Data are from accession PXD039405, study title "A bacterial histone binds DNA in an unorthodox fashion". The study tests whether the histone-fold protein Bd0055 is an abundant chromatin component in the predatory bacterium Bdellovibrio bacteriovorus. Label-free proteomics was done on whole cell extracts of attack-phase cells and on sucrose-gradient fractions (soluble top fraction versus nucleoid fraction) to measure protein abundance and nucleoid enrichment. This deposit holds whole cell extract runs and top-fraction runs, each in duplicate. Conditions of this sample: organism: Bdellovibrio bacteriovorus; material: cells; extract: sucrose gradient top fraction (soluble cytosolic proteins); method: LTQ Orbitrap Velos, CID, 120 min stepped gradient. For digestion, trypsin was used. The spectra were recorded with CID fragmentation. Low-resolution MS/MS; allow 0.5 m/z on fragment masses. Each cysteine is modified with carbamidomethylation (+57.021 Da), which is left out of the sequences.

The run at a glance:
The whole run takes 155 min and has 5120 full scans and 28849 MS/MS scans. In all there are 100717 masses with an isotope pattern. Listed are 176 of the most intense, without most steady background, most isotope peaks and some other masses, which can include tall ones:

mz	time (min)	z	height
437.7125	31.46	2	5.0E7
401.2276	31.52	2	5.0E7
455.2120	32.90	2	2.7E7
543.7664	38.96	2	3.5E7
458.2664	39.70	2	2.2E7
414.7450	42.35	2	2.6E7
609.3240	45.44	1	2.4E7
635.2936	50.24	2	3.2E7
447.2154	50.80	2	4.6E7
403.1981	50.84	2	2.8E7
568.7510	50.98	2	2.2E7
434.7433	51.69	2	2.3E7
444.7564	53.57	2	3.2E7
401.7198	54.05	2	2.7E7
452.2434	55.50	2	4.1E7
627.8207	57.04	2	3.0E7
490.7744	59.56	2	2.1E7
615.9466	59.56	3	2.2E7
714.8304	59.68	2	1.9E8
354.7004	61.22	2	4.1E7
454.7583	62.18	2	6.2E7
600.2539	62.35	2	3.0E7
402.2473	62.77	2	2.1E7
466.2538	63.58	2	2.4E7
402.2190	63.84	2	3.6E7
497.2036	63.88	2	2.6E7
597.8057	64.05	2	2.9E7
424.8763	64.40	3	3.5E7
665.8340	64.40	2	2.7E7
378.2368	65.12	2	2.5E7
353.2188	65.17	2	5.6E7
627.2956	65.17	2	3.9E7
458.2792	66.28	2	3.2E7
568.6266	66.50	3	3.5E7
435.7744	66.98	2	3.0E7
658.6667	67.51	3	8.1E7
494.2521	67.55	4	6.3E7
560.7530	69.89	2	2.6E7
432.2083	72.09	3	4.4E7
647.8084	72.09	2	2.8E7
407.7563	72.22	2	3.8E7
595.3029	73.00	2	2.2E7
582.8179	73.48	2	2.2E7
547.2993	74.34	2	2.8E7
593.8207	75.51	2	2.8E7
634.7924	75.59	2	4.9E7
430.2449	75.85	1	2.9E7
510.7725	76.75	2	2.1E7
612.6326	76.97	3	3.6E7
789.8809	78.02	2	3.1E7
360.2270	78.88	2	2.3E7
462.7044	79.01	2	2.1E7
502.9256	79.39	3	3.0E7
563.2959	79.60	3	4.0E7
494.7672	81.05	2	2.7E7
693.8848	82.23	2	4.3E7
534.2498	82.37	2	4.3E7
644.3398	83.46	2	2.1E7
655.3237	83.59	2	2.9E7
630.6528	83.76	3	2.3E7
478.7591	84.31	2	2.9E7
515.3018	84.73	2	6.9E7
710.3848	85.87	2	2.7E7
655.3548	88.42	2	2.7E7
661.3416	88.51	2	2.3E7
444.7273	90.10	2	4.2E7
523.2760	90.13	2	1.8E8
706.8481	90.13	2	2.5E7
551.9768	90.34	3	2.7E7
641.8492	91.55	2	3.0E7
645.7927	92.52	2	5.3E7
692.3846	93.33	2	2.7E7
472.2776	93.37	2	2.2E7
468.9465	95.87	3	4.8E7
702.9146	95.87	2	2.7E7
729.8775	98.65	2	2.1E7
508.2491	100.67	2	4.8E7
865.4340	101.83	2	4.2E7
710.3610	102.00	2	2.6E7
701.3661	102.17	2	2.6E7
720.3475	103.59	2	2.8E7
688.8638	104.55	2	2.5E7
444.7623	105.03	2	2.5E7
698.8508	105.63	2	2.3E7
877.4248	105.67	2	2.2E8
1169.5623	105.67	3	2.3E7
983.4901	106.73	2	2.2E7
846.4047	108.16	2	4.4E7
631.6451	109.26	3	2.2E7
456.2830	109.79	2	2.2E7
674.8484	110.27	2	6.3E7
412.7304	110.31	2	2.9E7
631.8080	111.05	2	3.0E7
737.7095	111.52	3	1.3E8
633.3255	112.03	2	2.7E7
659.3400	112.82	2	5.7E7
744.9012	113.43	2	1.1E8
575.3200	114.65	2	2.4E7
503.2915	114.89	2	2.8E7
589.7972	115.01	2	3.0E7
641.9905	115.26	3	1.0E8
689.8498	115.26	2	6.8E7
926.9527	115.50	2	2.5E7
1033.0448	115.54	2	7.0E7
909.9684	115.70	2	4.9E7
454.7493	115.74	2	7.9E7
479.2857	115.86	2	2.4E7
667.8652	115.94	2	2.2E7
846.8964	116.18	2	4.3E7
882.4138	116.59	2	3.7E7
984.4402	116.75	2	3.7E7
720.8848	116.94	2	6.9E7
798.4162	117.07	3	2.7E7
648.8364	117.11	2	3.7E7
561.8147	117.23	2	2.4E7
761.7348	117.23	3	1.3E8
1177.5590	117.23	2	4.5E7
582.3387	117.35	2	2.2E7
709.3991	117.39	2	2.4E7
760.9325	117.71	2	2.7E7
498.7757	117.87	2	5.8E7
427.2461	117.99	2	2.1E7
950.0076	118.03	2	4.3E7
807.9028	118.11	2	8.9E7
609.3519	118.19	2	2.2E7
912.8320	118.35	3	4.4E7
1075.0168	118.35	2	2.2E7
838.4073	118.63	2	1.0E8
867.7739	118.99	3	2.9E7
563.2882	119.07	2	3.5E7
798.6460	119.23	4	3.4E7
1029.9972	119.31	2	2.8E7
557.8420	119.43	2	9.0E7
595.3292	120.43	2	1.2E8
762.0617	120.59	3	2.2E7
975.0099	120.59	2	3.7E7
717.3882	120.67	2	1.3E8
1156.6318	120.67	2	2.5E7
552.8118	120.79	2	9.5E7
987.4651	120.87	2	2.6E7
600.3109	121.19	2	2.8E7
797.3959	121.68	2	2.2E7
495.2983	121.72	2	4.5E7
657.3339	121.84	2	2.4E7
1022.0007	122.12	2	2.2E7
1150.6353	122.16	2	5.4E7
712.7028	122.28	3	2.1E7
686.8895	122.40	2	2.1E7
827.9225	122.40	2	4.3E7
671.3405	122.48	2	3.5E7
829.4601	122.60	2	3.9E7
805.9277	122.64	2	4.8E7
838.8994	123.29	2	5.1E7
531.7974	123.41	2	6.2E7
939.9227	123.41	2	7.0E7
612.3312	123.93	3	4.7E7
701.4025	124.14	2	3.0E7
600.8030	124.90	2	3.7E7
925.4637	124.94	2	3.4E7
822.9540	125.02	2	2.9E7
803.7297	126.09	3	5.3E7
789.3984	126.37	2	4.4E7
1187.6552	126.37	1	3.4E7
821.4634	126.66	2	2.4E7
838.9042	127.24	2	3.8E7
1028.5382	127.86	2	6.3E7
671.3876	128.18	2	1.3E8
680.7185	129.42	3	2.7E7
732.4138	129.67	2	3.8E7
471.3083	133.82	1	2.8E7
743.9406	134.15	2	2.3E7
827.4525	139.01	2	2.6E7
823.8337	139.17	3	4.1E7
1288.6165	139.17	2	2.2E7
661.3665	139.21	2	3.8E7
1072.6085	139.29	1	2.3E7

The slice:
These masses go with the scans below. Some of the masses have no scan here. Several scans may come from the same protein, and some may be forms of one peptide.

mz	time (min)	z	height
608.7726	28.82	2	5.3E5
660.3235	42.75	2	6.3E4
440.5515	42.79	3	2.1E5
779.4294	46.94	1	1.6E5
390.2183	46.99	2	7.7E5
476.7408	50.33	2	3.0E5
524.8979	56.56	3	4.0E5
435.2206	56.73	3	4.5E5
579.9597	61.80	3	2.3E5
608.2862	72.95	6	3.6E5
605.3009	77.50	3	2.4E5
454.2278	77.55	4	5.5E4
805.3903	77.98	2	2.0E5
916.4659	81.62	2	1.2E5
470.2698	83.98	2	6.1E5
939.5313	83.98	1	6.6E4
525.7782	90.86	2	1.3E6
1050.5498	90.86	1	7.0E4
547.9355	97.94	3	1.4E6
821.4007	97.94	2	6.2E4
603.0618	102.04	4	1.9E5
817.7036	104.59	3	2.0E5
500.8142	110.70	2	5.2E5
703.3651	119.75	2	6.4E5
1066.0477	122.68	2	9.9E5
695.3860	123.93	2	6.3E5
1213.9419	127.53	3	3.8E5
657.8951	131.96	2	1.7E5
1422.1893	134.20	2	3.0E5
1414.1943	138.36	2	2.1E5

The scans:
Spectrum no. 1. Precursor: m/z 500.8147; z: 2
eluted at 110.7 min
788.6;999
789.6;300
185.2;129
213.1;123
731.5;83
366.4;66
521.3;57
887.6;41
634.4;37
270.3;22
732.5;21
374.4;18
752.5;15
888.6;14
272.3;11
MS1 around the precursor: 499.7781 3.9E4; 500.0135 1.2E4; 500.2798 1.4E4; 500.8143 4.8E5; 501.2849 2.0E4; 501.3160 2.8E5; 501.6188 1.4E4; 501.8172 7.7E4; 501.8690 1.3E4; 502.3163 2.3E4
Fragment matches:
185.2: a2
213.1: b2
270.3: b3
366.4: y6++
374.4: y3
521.3: y4
634.4: y5
731.5: y6
732.5: y6 13C
788.6: y7
789.6: y7 13C
887.6: y8
888.6: y8 13C
Candidates:
  IVGPLFNIK [0.99]
From: HAMP domain-containing protein (Bd2998, Q6MIZ6)

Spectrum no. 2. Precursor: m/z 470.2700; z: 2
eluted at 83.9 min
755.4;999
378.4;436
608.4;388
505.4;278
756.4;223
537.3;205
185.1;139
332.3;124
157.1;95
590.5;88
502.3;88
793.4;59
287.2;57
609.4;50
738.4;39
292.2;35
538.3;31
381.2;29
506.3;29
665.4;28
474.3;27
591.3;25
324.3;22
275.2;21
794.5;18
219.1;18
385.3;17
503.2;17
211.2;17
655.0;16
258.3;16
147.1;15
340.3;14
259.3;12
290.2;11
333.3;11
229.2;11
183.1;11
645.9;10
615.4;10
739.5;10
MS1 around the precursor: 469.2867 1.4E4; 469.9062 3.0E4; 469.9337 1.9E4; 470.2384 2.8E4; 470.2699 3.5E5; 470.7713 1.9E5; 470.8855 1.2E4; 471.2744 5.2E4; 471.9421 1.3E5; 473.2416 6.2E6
Fragment matches:
147.1: y1
157.1: a2
185.1: b2
275.2: y2
332.3: b3
378.4: y6++
474.3: a5
502.3: b5
503.2: b5 13C
537.3: y4
538.3: y4 13C
608.4: y5
609.4: y5 13C
665.4: b6
738.4: y6-NH3
739.5: y6-NH3 13C
755.4: y6
756.4: y6 13C
793.4: b7
794.5: b7 13C
Candidates:
  ALFAVYQK [0.99]
From: Thiamine pyrimidine synthase (nrtA, Q6MLI9)

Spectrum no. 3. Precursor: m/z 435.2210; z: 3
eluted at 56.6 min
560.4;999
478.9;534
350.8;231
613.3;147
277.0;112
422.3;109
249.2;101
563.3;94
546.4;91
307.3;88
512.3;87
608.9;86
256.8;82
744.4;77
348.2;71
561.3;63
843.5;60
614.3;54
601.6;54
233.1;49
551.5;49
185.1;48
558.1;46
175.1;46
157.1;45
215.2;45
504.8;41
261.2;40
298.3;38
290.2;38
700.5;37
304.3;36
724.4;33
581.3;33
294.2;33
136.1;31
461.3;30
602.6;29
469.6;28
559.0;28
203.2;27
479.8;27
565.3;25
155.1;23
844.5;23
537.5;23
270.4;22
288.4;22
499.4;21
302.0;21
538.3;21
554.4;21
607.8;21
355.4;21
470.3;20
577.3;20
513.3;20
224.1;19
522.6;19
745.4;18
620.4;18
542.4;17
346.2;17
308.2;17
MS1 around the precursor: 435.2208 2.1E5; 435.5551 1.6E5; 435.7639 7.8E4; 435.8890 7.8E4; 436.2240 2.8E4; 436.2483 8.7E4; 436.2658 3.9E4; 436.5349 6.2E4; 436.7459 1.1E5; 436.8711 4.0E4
Fragment matches:
136.1: imm Y
175.1: y1
185.1: b2
249.2: y6+++
256.8: y4++
304.3: y2
307.3: y5++
348.2: b3
422.3: y7++
461.3: b4
478.9: y8++
512.3: y4
513.3: y4 13C
560.4: y9++
565.3: b10++
608.9: y10++
613.3: y5
614.3: y5 13C
744.4: y6
745.4: y6 13C
843.5: y7
844.5: y7 13C
Candidates:
  SPYIVMTHAER [0.99]
From: Thiamine pyrimidine synthase (nrtA, Q6MLI9)

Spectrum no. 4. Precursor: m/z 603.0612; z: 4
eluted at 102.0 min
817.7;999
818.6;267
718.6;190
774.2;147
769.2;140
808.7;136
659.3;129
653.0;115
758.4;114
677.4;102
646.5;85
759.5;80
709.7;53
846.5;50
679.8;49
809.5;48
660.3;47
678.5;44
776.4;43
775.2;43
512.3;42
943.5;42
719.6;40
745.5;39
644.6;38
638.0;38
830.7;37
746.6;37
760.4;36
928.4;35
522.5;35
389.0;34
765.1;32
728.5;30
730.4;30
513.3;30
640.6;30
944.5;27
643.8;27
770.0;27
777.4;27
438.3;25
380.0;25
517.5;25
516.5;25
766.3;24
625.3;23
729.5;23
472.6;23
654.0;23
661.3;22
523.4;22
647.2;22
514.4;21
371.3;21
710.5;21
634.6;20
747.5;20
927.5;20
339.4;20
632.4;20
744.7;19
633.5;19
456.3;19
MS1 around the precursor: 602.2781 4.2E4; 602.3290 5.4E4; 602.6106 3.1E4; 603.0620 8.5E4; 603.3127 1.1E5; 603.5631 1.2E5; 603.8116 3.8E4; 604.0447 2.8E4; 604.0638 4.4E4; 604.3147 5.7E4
Fragment matches:
646.5: y18+++
653.0: y12++
659.3: b7-H2O
677.4: b7
678.5: b7 13C
718.6: y13++
758.4: b8-H2O
769.2: y14++
776.4: b8
777.4: b8 13C
817.7: y15++
Candidates:
  QSGTVGFVPTMGALHTGHEELIK [0.90]
From: Pantothenate synthetase (panC, Q6MHI2)

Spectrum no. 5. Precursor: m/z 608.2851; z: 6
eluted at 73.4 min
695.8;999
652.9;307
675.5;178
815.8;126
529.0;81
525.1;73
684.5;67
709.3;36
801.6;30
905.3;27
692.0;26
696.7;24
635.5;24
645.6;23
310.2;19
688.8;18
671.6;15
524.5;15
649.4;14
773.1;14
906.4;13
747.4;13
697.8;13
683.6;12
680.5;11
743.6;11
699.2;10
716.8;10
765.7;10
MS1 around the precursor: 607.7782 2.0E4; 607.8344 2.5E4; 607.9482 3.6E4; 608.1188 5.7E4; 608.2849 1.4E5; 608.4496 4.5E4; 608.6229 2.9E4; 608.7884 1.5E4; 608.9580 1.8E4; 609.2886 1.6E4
Fragment matches: none made
Candidates: unassigned

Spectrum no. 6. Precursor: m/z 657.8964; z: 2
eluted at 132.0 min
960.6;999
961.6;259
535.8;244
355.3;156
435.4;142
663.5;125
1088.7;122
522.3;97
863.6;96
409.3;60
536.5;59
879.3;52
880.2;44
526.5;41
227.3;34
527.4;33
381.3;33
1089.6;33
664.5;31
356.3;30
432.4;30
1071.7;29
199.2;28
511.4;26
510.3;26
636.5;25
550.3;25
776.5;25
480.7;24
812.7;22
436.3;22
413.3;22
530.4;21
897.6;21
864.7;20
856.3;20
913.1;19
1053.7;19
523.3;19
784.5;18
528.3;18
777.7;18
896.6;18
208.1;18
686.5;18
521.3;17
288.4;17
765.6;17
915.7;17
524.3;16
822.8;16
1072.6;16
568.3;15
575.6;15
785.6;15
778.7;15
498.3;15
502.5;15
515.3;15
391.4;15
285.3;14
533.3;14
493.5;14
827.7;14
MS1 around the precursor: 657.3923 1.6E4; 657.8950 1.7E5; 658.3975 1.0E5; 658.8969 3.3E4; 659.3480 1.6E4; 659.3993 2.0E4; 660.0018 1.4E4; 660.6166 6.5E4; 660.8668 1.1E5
Fragment matches:
199.2: a2
227.3: b2
355.3: b3
356.3: b3 13C
432.4: y7++
435.4: y3 or b4-NH3
511.4: a5
522.3: b5-NH3
523.3: b5-NH3 13C
535.8: y9-H2O++
550.3: y4
663.5: y5
664.5: y5 13C
776.5: y6
863.6: y7
864.7: y7 13C
960.6: y8
961.6: y8 13C
1071.7: y9-NH3
1072.6: y9-NH3 13C
1088.7: y9
1089.6: y9 13C
Candidates:
  LIQPSLLDFLR [0.99]
From: FgL, flagellar protein (flgL, Q6MQD2)

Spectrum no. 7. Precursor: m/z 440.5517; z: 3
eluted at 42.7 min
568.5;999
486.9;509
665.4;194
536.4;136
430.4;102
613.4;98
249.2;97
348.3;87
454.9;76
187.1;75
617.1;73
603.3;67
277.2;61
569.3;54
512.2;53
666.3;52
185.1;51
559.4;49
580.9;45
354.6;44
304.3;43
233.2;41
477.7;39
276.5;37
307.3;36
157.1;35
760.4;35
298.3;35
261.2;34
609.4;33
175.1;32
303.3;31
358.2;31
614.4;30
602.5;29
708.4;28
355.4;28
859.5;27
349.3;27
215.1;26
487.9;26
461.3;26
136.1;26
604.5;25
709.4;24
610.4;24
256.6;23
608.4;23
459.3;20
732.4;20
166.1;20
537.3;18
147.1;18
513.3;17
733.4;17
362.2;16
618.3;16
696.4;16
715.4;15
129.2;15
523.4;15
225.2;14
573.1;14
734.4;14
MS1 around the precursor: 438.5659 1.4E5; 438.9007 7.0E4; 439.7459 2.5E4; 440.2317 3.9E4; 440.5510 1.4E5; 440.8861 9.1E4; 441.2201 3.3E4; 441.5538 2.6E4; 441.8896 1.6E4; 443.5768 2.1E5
Relative to scan 3, this peptide measures about 15.99 Da heavier. Shared peaks include that scan's b2, b3, b4, y1, y2, y4, y5 and y5++. Moved by the same mass, divided by the ion's charge: scan 3's y6 to 760.4, y7 to 859.5, y7++ to 430.4, y8++ to 486.9, y9++ to 568.5.
Fragment matches:
136.1: imm Y
175.1: y1
185.1: b2
304.3: y2
307.3: y5++
348.3: b3
358.2: y3-NH3
430.4: y7++
461.3: b4
486.9: y8++
512.2: y4
513.3: y4 13C
568.5: y9++
613.4: y5
614.4: y5 13C
760.4: y6
859.5: y7
Candidates:
  SPYIVM(ox)THAER [0.99]
From: Thiamine pyrimidine synthase (nrtA, Q6MLI9)

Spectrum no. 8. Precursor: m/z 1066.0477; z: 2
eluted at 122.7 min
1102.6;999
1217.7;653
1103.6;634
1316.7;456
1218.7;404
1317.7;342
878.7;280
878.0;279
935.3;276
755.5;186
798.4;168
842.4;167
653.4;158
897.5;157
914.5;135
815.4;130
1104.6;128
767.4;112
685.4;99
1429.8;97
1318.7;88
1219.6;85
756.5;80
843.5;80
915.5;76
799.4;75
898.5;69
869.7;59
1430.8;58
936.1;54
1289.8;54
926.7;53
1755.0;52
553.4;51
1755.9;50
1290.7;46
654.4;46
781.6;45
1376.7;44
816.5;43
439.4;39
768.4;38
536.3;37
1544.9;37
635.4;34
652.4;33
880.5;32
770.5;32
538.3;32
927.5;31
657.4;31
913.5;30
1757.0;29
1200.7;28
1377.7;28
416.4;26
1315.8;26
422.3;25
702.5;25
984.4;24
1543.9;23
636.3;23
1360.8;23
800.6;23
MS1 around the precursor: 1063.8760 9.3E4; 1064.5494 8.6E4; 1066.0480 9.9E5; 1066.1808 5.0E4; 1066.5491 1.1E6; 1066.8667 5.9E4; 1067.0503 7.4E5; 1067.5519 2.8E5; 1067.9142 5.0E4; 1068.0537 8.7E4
Fragment matches:
416.4: y4
685.4: b6-NH3
702.5: b6
755.5: y7
756.5: y7 13C
798.4: b7-NH3
799.4: b7-NH3 13C
815.4: b7
816.5: b7 13C
842.4: y8
843.5: y8 13C
878.0: y16++
897.5: b8-NH3
898.5: b8-NH3 13C
914.5: b8
915.5: b8 13C
935.3: y17++
1102.6: y10
1103.6: y10 13C
1200.7: y11-NH3
1217.7: y11
1218.7: y11 13C
1289.8: b11
1290.7: b11 13C
1316.7: y12
1317.7: y12 13C
1376.7: b12
1377.7: b12 13C
1429.8: y13
1430.8: y13 13C
1543.9: y14
1755.0: y16
1755.9: y16 13C
Candidates:
  YVNPNNIVDPYSPLELAGR [0.99]
From: cytochrome-c oxidase (fixN, Q6MK05)

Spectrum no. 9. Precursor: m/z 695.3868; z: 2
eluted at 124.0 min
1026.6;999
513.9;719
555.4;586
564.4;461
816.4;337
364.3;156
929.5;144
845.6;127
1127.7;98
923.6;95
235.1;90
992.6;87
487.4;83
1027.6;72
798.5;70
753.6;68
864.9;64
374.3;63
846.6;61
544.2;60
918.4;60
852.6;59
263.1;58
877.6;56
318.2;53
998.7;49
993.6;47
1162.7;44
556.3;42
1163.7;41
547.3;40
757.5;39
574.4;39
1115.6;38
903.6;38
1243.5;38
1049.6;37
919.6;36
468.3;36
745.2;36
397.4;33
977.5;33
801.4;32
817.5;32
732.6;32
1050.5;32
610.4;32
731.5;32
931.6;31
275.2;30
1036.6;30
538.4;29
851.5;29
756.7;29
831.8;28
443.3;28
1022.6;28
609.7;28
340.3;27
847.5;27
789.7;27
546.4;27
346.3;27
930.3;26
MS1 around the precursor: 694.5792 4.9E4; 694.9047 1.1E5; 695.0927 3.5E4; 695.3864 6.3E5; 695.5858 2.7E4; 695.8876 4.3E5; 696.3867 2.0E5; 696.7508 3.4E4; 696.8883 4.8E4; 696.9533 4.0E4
Fragment matches:
235.1: a2
263.1: b2
275.2: y2
346.3: b3-H2O
364.3: b3
374.3: y3
443.3: b4-H2O
487.4: y4
513.9: y9++
555.4: y10-H2O++
564.4: y10++
816.4: y7 or b7
903.6: b8
929.5: y8
930.3: y8 13C
1026.6: y9
1027.6: y9 13C
1115.6: b10
1127.7: y10
Candidates:
  DFTPIELSIVQK [0.99]
From: Flagellar motor switch protein FliM (fliM, Q6MI46)

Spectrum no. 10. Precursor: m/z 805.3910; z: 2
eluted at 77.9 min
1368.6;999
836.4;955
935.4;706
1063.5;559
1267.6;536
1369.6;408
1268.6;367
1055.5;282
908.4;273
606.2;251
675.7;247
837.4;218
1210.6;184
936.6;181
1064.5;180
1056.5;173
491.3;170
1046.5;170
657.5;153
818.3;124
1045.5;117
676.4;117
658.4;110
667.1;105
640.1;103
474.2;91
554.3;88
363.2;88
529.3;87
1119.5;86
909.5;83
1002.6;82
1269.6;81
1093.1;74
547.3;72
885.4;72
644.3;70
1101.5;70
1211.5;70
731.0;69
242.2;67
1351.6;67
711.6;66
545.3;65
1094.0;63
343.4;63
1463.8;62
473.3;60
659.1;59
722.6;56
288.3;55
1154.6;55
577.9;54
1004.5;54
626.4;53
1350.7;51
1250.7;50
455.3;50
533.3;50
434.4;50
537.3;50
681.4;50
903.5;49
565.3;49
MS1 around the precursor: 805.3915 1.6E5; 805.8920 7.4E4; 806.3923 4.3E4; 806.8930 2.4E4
Fragment matches:
242.2: b2
343.4: b3
363.2: y3
473.3: y4-H2O
474.2: y4-NH3
491.3: y4
529.3: b5-H2O
547.3: b5
606.2: y5 or y10++
657.5: b6-H2O
818.3: y7-H2O
836.4: y7
837.4: y7 13C
885.4: b8-H2O
903.5: b8
935.4: y8
936.6: y8 13C
1004.5: b9
1045.5: y9-H2O
1046.5: y9-NH3
1063.5: y9
1064.5: y9 13C
1101.5: b10-H2O
1119.5: b10
1210.6: y10
1211.5: y10 13C
1250.7: y11-NH3
1267.6: y11
1268.6: y11 13C
1350.7: y12-H2O
1351.6: y12-NH3
1368.6: y12
1369.6: y12 13C
1463.8: b13
Candidates:
  LQTGFQVETDQTDK [0.99]
From: Flagellar motor switch protein FliM (fliM, Q6MI46)

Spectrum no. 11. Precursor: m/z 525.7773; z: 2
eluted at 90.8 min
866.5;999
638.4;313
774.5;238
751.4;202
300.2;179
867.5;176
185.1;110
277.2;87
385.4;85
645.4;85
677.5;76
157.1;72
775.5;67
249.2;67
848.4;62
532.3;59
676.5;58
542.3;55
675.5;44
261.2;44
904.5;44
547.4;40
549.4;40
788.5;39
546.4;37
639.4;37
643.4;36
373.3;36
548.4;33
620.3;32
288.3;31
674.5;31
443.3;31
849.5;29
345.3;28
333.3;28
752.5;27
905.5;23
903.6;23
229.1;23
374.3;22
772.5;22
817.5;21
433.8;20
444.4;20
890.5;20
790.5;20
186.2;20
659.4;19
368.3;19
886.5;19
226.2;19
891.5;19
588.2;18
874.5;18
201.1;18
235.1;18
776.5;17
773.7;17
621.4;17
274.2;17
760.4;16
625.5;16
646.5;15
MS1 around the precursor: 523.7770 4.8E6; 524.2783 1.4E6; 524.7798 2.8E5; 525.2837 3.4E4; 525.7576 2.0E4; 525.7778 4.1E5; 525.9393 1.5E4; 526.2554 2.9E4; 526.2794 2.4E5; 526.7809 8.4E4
Fragment matches:
157.1: a2
185.1: b2
261.2: y2
300.2: b3
385.4: a4
433.8: y7++
542.3: b5
620.3: y5-H2O
638.4: y5
639.4: y5 13C
643.4: b6
751.4: y6
752.5: y6 13C
772.5: b7-H2O
790.5: b7
848.4: y7-H2O
866.5: y7
867.5: y7 13C
904.5: b8
905.5: b8 13C
Candidates:
  AIDLETFNK [0.99]
From: Thiamine pyrimidine synthase (nrtA, Q6MLI9)

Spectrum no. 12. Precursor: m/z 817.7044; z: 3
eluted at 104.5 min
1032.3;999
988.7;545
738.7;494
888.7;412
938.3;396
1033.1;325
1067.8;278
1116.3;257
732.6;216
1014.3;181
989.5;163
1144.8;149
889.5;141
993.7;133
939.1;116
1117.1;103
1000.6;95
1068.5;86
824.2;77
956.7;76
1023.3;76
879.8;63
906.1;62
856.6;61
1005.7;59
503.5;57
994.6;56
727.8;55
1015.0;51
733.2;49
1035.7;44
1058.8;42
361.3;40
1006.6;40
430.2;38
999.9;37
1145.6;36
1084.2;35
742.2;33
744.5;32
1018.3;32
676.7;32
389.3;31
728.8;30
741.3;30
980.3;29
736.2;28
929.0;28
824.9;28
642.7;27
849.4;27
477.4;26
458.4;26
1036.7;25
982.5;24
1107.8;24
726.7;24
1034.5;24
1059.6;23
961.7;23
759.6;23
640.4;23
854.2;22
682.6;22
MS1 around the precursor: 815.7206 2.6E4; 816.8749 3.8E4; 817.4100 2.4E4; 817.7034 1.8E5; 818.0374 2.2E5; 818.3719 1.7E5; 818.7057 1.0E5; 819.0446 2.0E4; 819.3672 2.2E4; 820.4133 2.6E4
Fragment matches:
389.3: b4
477.4: y4
759.6: y12++
849.4: y7
888.7: y14++
938.3: y15++
988.7: y16++
1005.7: y8
1006.6: y8 13C
1032.3: y17++
1067.8: y18++
1116.3: y19++
1144.8: y20++
Candidates:
  YGPASTVEESM(ox)YDRPFQWGSK [0.99]
From: cytochrome-c oxidase (fixN, Q6MK05)

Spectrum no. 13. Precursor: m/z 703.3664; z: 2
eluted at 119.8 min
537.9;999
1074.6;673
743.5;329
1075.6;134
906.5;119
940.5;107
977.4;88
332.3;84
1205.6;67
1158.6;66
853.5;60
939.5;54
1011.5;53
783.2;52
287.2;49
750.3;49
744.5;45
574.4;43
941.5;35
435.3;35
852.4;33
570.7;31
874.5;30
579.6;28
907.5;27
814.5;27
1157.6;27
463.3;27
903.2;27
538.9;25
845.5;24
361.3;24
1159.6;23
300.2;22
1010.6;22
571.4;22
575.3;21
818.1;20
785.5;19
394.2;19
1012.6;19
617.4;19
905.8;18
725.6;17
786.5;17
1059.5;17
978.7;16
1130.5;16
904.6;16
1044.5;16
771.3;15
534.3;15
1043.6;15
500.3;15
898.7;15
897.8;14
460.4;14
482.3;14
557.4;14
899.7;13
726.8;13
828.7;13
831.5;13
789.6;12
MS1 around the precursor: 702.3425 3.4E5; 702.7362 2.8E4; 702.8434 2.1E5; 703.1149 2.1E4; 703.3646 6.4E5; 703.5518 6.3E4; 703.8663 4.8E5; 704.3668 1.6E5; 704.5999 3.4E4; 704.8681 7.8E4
Fragment matches:
332.3: b3
537.9: y9++
743.5: y6
744.5: y6 13C
906.5: y7
907.5: y7 13C
977.4: y8
1074.6: y9
1075.6: y9 13C
1205.6: y10
Candidates:
  SIMPAYPWLAEK [0.99]
From: cytochrome-c oxidase (fixN, Q6MK05)

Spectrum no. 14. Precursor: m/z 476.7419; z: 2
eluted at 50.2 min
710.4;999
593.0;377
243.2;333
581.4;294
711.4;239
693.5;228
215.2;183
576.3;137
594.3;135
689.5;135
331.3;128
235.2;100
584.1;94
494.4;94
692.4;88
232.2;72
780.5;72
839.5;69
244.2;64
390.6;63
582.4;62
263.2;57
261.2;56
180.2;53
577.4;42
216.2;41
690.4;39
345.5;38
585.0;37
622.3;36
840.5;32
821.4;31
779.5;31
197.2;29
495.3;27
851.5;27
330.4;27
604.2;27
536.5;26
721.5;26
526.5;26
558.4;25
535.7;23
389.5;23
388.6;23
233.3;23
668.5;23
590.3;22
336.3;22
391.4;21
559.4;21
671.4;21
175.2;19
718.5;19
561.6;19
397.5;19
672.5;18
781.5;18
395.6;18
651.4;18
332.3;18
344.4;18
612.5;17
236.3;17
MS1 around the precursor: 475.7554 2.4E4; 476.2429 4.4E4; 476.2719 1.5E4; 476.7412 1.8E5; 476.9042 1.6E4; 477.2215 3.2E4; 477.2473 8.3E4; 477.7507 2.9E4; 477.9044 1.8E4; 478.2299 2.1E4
Fragment matches:
175.2: y1
215.2: a2 or y2-NH3
232.2: y2
243.2: b2
331.3: y3
494.4: y4
495.3: y4 13C
581.4: y5
582.4: y5 13C
622.3: b5
692.4: y6-H2O
693.5: y6-NH3 or a6
710.4: y6
711.4: y6 13C
721.5: b6
821.4: y7-H2O
839.5: y7
840.5: y7 13C
Candidates:
  LEESYVGR [0.99]
From: Ferrous iron transport protein B (feoB, Q6MLY6)

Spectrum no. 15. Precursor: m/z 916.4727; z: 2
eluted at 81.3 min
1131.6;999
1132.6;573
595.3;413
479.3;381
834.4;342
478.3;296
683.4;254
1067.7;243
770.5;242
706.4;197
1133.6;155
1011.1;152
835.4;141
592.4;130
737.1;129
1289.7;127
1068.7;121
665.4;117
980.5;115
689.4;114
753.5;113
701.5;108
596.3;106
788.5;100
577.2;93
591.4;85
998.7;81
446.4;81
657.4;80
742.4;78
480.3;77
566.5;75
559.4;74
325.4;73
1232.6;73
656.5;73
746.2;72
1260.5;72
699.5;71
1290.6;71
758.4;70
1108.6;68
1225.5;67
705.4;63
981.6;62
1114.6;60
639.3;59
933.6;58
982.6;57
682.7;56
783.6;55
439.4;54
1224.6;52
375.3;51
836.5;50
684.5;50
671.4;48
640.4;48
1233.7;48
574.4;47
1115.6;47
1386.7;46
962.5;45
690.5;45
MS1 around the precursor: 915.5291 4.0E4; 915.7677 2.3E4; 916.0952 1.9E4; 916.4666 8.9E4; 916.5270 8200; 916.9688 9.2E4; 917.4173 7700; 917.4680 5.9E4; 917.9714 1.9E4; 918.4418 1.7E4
Fragment matches:
375.3: y3
446.4: y4
559.4: y5
566.5: y10++
683.4: b8-H2O
684.5: b8-H2O 13C
701.5: b8
706.4: y6
737.1: y15-H2O++
770.5: a9
834.4: y7
835.4: y7 13C
933.6: y8
980.5: b11-H2O
981.6: b11-H2O 13C
998.7: b11
1108.6: b12-H2O
1114.6: y10-NH3
1115.6: y10-NH3 13C
1131.6: y10
1132.6: y10 13C
1232.6: y11
1233.7: y11 13C
1289.7: y12
1290.6: y12 13C
1386.7: b14
Candidates:
  VLEGGSGTPTVQM(ox)LANNK [0.90]
From: Thiamine pyrimidine synthase (nrtA, Q6MLI9)

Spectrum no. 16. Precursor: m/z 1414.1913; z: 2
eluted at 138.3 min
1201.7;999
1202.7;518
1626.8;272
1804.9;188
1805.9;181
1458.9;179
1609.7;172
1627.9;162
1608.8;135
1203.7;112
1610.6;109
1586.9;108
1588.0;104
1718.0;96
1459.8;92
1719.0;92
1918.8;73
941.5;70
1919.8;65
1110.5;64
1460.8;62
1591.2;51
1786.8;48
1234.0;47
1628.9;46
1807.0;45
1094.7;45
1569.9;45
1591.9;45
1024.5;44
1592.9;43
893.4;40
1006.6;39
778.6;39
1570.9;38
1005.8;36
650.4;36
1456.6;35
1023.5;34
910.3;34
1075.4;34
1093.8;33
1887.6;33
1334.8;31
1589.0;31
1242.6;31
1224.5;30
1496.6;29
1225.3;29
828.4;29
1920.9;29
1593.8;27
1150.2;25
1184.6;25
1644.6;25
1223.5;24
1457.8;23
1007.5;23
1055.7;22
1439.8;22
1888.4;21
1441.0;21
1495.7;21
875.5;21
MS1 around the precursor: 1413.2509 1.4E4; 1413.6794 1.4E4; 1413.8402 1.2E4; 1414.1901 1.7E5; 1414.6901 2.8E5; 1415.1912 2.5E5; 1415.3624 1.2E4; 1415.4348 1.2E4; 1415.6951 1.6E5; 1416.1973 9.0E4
Fragment matches:
650.4: y5
778.6: y6
893.4: b8-NH3
910.3: b8
941.5: y7
1006.6: b9-NH3
1007.5: b9-NH3 13C
1023.5: b9
1110.5: b10
1184.6: y9-NH3
1201.7: y9
1202.7: y9 13C
1223.5: b11-H2O
1224.5: b11-NH3
1439.8: b13-NH3
1456.6: b13
1458.9: y12
1459.8: y12 13C
1495.7: b14-H2O
1496.6: b14-NH3
1569.9: y13-NH3
1570.9: y13-NH3 13C
1586.9: y13
1588.0: y13 13C
1608.8: b15-H2O
1609.7: b15-NH3
1610.6: b15-NH3 13C
1626.8: b15
1627.9: b15 13C
1718.0: y14
1719.0: y14 13C
1786.8: y15-H2O
1804.9: y15
1805.9: y15 13C
Candidates:
  DVFTNEGFLSMQSGLPYYQYLVQK [0.90]
From: Thiamine pyrimidine synthase (nrtA, Q6MLI9)

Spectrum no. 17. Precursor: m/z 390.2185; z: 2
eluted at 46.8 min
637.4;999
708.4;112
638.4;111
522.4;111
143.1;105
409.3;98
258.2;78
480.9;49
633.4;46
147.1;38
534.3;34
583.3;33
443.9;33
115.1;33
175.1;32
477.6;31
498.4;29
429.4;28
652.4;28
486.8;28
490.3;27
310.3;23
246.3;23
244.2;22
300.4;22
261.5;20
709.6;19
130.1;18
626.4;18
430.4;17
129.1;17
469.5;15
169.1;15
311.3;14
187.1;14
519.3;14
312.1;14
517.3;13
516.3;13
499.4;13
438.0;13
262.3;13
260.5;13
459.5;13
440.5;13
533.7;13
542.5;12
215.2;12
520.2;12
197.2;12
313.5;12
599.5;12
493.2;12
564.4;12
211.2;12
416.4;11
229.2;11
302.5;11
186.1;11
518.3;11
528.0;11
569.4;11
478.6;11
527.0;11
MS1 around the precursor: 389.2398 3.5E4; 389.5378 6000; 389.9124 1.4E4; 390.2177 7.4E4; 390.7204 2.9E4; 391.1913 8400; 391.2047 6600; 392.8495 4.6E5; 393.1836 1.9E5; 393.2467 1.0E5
Fragment matches:
115.1: a2
143.1: b2
147.1: y1
246.3: y2
258.2: b3
310.3: y5-H2O++
409.3: y3
522.4: y4
534.3: b5
633.4: b6
637.4: y5
638.4: y5 13C
708.4: y6
709.6: y6 13C
Candidates:
  AADLYVK [0.99]
From: Thiamine pyrimidine synthase (nrtA, Q6MLI9)

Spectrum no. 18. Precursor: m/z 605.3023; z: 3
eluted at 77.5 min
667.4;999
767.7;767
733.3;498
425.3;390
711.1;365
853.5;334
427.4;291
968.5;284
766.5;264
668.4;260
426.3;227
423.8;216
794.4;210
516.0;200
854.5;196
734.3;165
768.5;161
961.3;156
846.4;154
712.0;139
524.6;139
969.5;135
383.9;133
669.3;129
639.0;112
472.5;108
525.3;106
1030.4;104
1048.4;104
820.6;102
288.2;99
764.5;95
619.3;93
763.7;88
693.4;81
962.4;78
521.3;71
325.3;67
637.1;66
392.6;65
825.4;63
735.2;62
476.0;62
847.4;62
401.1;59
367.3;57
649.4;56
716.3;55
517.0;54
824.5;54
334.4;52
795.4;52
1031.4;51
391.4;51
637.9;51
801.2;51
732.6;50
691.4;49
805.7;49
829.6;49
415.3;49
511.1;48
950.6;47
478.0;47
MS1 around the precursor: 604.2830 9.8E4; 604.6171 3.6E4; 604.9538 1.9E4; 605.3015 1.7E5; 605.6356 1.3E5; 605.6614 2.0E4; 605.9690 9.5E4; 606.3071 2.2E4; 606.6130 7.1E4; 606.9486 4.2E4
Fragment matches:
288.2: y2
367.3: b6++
383.9: y6++
423.8: b7++
425.3: y3
427.4: y7++
619.3: b5
639.0: b11++
649.4: y5-H2O
667.4: y5
668.4: y5 13C
716.3: b6-NH3
733.3: b6
734.3: b6 13C
763.7: b13++
766.5: y6
820.6: b14++ or y14-H2O++
829.6: y14++
846.4: b7
847.4: b7 13C
853.5: y7
854.5: y7 13C
961.3: b8
962.4: b8 13C
968.5: y8
969.5: y8 13C
1030.4: b9-H2O
1048.4: b9
Candidates:
  RM(ox)ADENLDSVEIHLR [0.99]
From: HAMP domain-containing protein (Bd2998, Q6MIZ6)

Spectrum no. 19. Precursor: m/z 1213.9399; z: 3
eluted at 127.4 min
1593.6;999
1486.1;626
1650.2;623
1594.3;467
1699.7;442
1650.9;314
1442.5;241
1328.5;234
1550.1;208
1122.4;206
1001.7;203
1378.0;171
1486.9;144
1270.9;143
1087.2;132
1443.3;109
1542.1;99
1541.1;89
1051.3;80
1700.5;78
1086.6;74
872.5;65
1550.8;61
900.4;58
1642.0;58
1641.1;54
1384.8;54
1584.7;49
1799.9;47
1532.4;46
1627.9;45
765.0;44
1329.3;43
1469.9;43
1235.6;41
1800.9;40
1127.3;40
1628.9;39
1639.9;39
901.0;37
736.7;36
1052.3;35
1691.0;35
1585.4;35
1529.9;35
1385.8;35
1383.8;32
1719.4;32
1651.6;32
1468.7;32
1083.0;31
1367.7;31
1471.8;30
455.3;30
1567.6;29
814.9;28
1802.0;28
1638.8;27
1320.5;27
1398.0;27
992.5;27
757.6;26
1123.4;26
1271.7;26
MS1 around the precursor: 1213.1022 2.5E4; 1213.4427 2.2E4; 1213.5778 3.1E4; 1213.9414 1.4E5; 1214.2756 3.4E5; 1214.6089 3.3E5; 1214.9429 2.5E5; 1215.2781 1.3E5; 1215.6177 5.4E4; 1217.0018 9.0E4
Fragment matches:
455.3: b4
765.0: y15++
872.5: y8
900.4: y18++
1001.7: y20++
1051.3: y21++
1086.6: y22++
1122.4: y23++
1270.9: y26++
1328.5: y27++
1367.7: y13-NH3
1378.0: y28++
1442.5: y29++
1468.7: b14
1471.8: y14
1486.1: y30++
1541.1: y31-H2O++ or y31-NH3++
1550.1: y31++
1593.6: y32++
1627.9: y16
1628.9: y16 13C
1638.8: b16
1650.2: y33++
1699.7: y34++
1799.9: y18
1800.9: y18 13C
Candidates:
  NQVLSQSEVDALLAAVSDGDVGSPEASKPETQNVGK [0.99]
From: Flagellar motor switch protein FliM (fliM, Q6MI46)

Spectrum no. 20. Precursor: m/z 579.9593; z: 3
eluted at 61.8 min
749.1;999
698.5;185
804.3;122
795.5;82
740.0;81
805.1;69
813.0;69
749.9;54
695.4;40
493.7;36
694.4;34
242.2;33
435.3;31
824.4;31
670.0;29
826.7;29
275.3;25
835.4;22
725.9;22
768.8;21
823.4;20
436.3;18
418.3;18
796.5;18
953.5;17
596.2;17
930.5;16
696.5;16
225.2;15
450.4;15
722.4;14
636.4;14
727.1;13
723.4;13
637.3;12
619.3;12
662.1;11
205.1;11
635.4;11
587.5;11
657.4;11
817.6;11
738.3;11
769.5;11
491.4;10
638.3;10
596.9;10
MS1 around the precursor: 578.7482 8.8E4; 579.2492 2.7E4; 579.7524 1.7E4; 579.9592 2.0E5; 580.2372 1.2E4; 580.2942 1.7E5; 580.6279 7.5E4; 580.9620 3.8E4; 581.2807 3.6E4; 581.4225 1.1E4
Fragment matches:
242.2: b2
275.3: y2
670.0: y11++
698.5: y12++
740.0: y13-H2O++
749.1: y13++
804.3: y14-H2O++ or y14-NH3++
813.0: y14++
835.4: y7
Candidates:
  LQTGFQVETDQTDKK [0.99]
From: Flagellar motor switch protein FliM (fliM, Q6MI46)

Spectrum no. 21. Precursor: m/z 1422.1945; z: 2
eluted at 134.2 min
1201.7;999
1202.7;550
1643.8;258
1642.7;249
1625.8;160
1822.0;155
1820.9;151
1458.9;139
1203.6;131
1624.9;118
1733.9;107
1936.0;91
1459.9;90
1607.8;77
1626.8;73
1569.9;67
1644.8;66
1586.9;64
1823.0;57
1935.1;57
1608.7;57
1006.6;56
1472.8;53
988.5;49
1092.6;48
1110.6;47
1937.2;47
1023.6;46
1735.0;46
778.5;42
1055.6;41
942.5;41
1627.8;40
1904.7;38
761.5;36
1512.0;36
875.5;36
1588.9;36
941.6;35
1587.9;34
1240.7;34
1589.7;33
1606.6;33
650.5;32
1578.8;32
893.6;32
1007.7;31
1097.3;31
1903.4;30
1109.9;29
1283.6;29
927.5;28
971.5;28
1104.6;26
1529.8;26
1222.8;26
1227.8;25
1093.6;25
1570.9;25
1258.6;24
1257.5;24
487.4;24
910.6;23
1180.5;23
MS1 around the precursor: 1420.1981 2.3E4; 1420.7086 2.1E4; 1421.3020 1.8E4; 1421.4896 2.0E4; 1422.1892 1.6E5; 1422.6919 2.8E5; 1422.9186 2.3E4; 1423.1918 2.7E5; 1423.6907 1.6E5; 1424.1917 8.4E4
Relative to scan 16, the neutral mass is about 16.01 Da heavier. Shared peaks include scan 16's b9, b10, y5, y6, y7, y9, y12 and y13. Shifted by that mass: that scan's b13 to 1472.8, b15 to 1642.7, y14 to 1733.9, y15 to 1820.9.
Fragment matches:
487.4: y4
650.5: y5
761.5: y6-NH3
778.5: y6
941.6: y7
1006.6: b9-NH3
1007.7: b9-NH3 13C
1023.6: b9
1092.6: b10-H2O
1104.6: y8
1110.6: b10
1201.7: y9
1202.7: y9 13C
1240.7: b11-NH3
1257.5: b11
1458.9: y12
1459.9: y12 13C
1472.8: b13
1529.8: b14
1569.9: y13-NH3
1570.9: y13-NH3 13C
1586.9: y13
1587.9: y13 13C
1624.9: b15-H2O
1625.8: b15-NH3
1626.8: b15-NH3 13C
1642.7: b15
1643.8: b15 13C
1733.9: y14
1735.0: y14 13C
1820.9: y15
1822.0: y15 13C
Candidates:
  DVFTNEGFLSM(ox)QSGLPYYQYLVQK [0.99]
From: Thiamine pyrimidine synthase (nrtA, Q6MLI9)

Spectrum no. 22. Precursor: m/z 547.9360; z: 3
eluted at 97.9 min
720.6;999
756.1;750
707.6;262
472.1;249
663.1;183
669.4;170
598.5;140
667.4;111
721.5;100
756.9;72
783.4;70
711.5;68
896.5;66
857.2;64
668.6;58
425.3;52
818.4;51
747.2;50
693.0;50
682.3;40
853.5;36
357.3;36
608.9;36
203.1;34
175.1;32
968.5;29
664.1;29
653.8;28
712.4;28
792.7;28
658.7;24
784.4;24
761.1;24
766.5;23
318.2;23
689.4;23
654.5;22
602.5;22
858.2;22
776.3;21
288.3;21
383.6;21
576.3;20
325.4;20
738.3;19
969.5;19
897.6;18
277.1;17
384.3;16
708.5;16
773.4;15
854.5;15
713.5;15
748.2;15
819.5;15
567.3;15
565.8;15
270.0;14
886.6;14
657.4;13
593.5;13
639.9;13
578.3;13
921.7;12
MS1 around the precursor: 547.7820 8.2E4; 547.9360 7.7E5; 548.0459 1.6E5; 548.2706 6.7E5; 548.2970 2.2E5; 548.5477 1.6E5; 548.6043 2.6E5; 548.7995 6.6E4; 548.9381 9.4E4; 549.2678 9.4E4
Relative to scan 18, the neutral mass is about 172.10 Da lighter. Shared peaks include that scan's y2, y3, y5, y6, y7 and y8.
Fragment matches:
203.1: b2
288.3: y2
318.2: b3
425.3: y3
598.5: y10++
663.1: y11++
667.4: y5
668.6: y5 13C
720.6: y12++
756.1: y13++
766.5: y6
853.5: y7
854.5: y7 13C
968.5: y8
969.5: y8 13C
Candidates:
  MADENLDSVEIHLR [0.99]
From: HAMP domain-containing protein (Bd2998, Q6MIZ6)

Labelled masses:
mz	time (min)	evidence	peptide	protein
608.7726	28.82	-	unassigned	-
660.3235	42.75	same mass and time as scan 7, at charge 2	SPYIVM(ox)THAER	nrtA
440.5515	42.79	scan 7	SPYIVM(ox)THAER	nrtA
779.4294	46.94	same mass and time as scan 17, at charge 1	AADLYVK	nrtA
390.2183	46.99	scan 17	AADLYVK	nrtA
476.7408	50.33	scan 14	LEESYVGR	feoB
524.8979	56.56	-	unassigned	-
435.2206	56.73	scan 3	SPYIVMTHAER	nrtA
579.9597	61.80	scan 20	LQTGFQVETDQTDKK	fliM
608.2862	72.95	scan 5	unassigned	-
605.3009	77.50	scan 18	RM(ox)ADENLDSVEIHLR	HAMP domain-containing protein (Q6MIZ6)
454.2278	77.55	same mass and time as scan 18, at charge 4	RM(ox)ADENLDSVEIHLR	HAMP domain-containing protein (Q6MIZ6)
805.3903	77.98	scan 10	LQTGFQVETDQTDK	fliM
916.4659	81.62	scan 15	VLEGGSGTPTVQM(ox)LANNK	nrtA
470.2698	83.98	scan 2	ALFAVYQK	nrtA
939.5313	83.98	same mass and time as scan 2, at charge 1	ALFAVYQK	nrtA
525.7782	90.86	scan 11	AIDLETFNK	nrtA
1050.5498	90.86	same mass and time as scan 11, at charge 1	AIDLETFNK	nrtA
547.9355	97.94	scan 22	MADENLDSVEIHLR	HAMP domain-containing protein (Q6MIZ6)
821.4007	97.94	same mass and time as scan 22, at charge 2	MADENLDSVEIHLR	HAMP domain-containing protein (Q6MIZ6)
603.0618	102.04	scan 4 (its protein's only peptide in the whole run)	QSGTVGFVPTMGALHTGHEELIK	panC (rests on one peptide)
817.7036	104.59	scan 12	YGPASTVEESM(ox)YDRPFQWGSK	fixN
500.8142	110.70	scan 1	IVGPLFNIK	HAMP domain-containing protein (Q6MIZ6)
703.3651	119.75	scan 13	SIMPAYPWLAEK	fixN
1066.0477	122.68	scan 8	YVNPNNIVDPYSPLELAGR	fixN
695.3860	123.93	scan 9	DFTPIELSIVQK	fliM
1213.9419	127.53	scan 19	NQVLSQSEVDALLAAVSDGDVGSPEASKPETQNVGK	fliM
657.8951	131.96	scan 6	LIQPSLLDFLR	flgL
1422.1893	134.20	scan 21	DVFTNEGFLSM(ox)QSGLPYYQYLVQK	nrtA
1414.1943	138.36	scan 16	DVFTNEGFLSMQSGLPYYQYLVQK	nrtA

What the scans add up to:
- Scans 1, 18 and 22: 3 peptides of HAMP domain-containing protein (Bd2998, Q6MIZ6). These scans cover residues 97-105 and 110-124 of its 145 residues.
- Scans 2, 3, 7, 11, 15, 16, 17 and 21: 6 peptides of Thiamine pyrimidine synthase (nrtA, Q6MLI9). These scans cover residues 57-74, 99-117, 124-147, 253-261 and 304-310 of its 310 residues.
- Scans 8, 12 and 13: 3 peptides of cytochrome-c oxidase (fixN, Q6MK05). These scans cover residues 524-542, 568-588 and 620-631 of its 706 residues.
- Scans 9, 10, 19 and 20: 4 peptides of Flagellar motor switch protein FliM (fliM, Q6MI46). These scans cover residues 2-37, 153-164 and 238-252 of its 333 residues.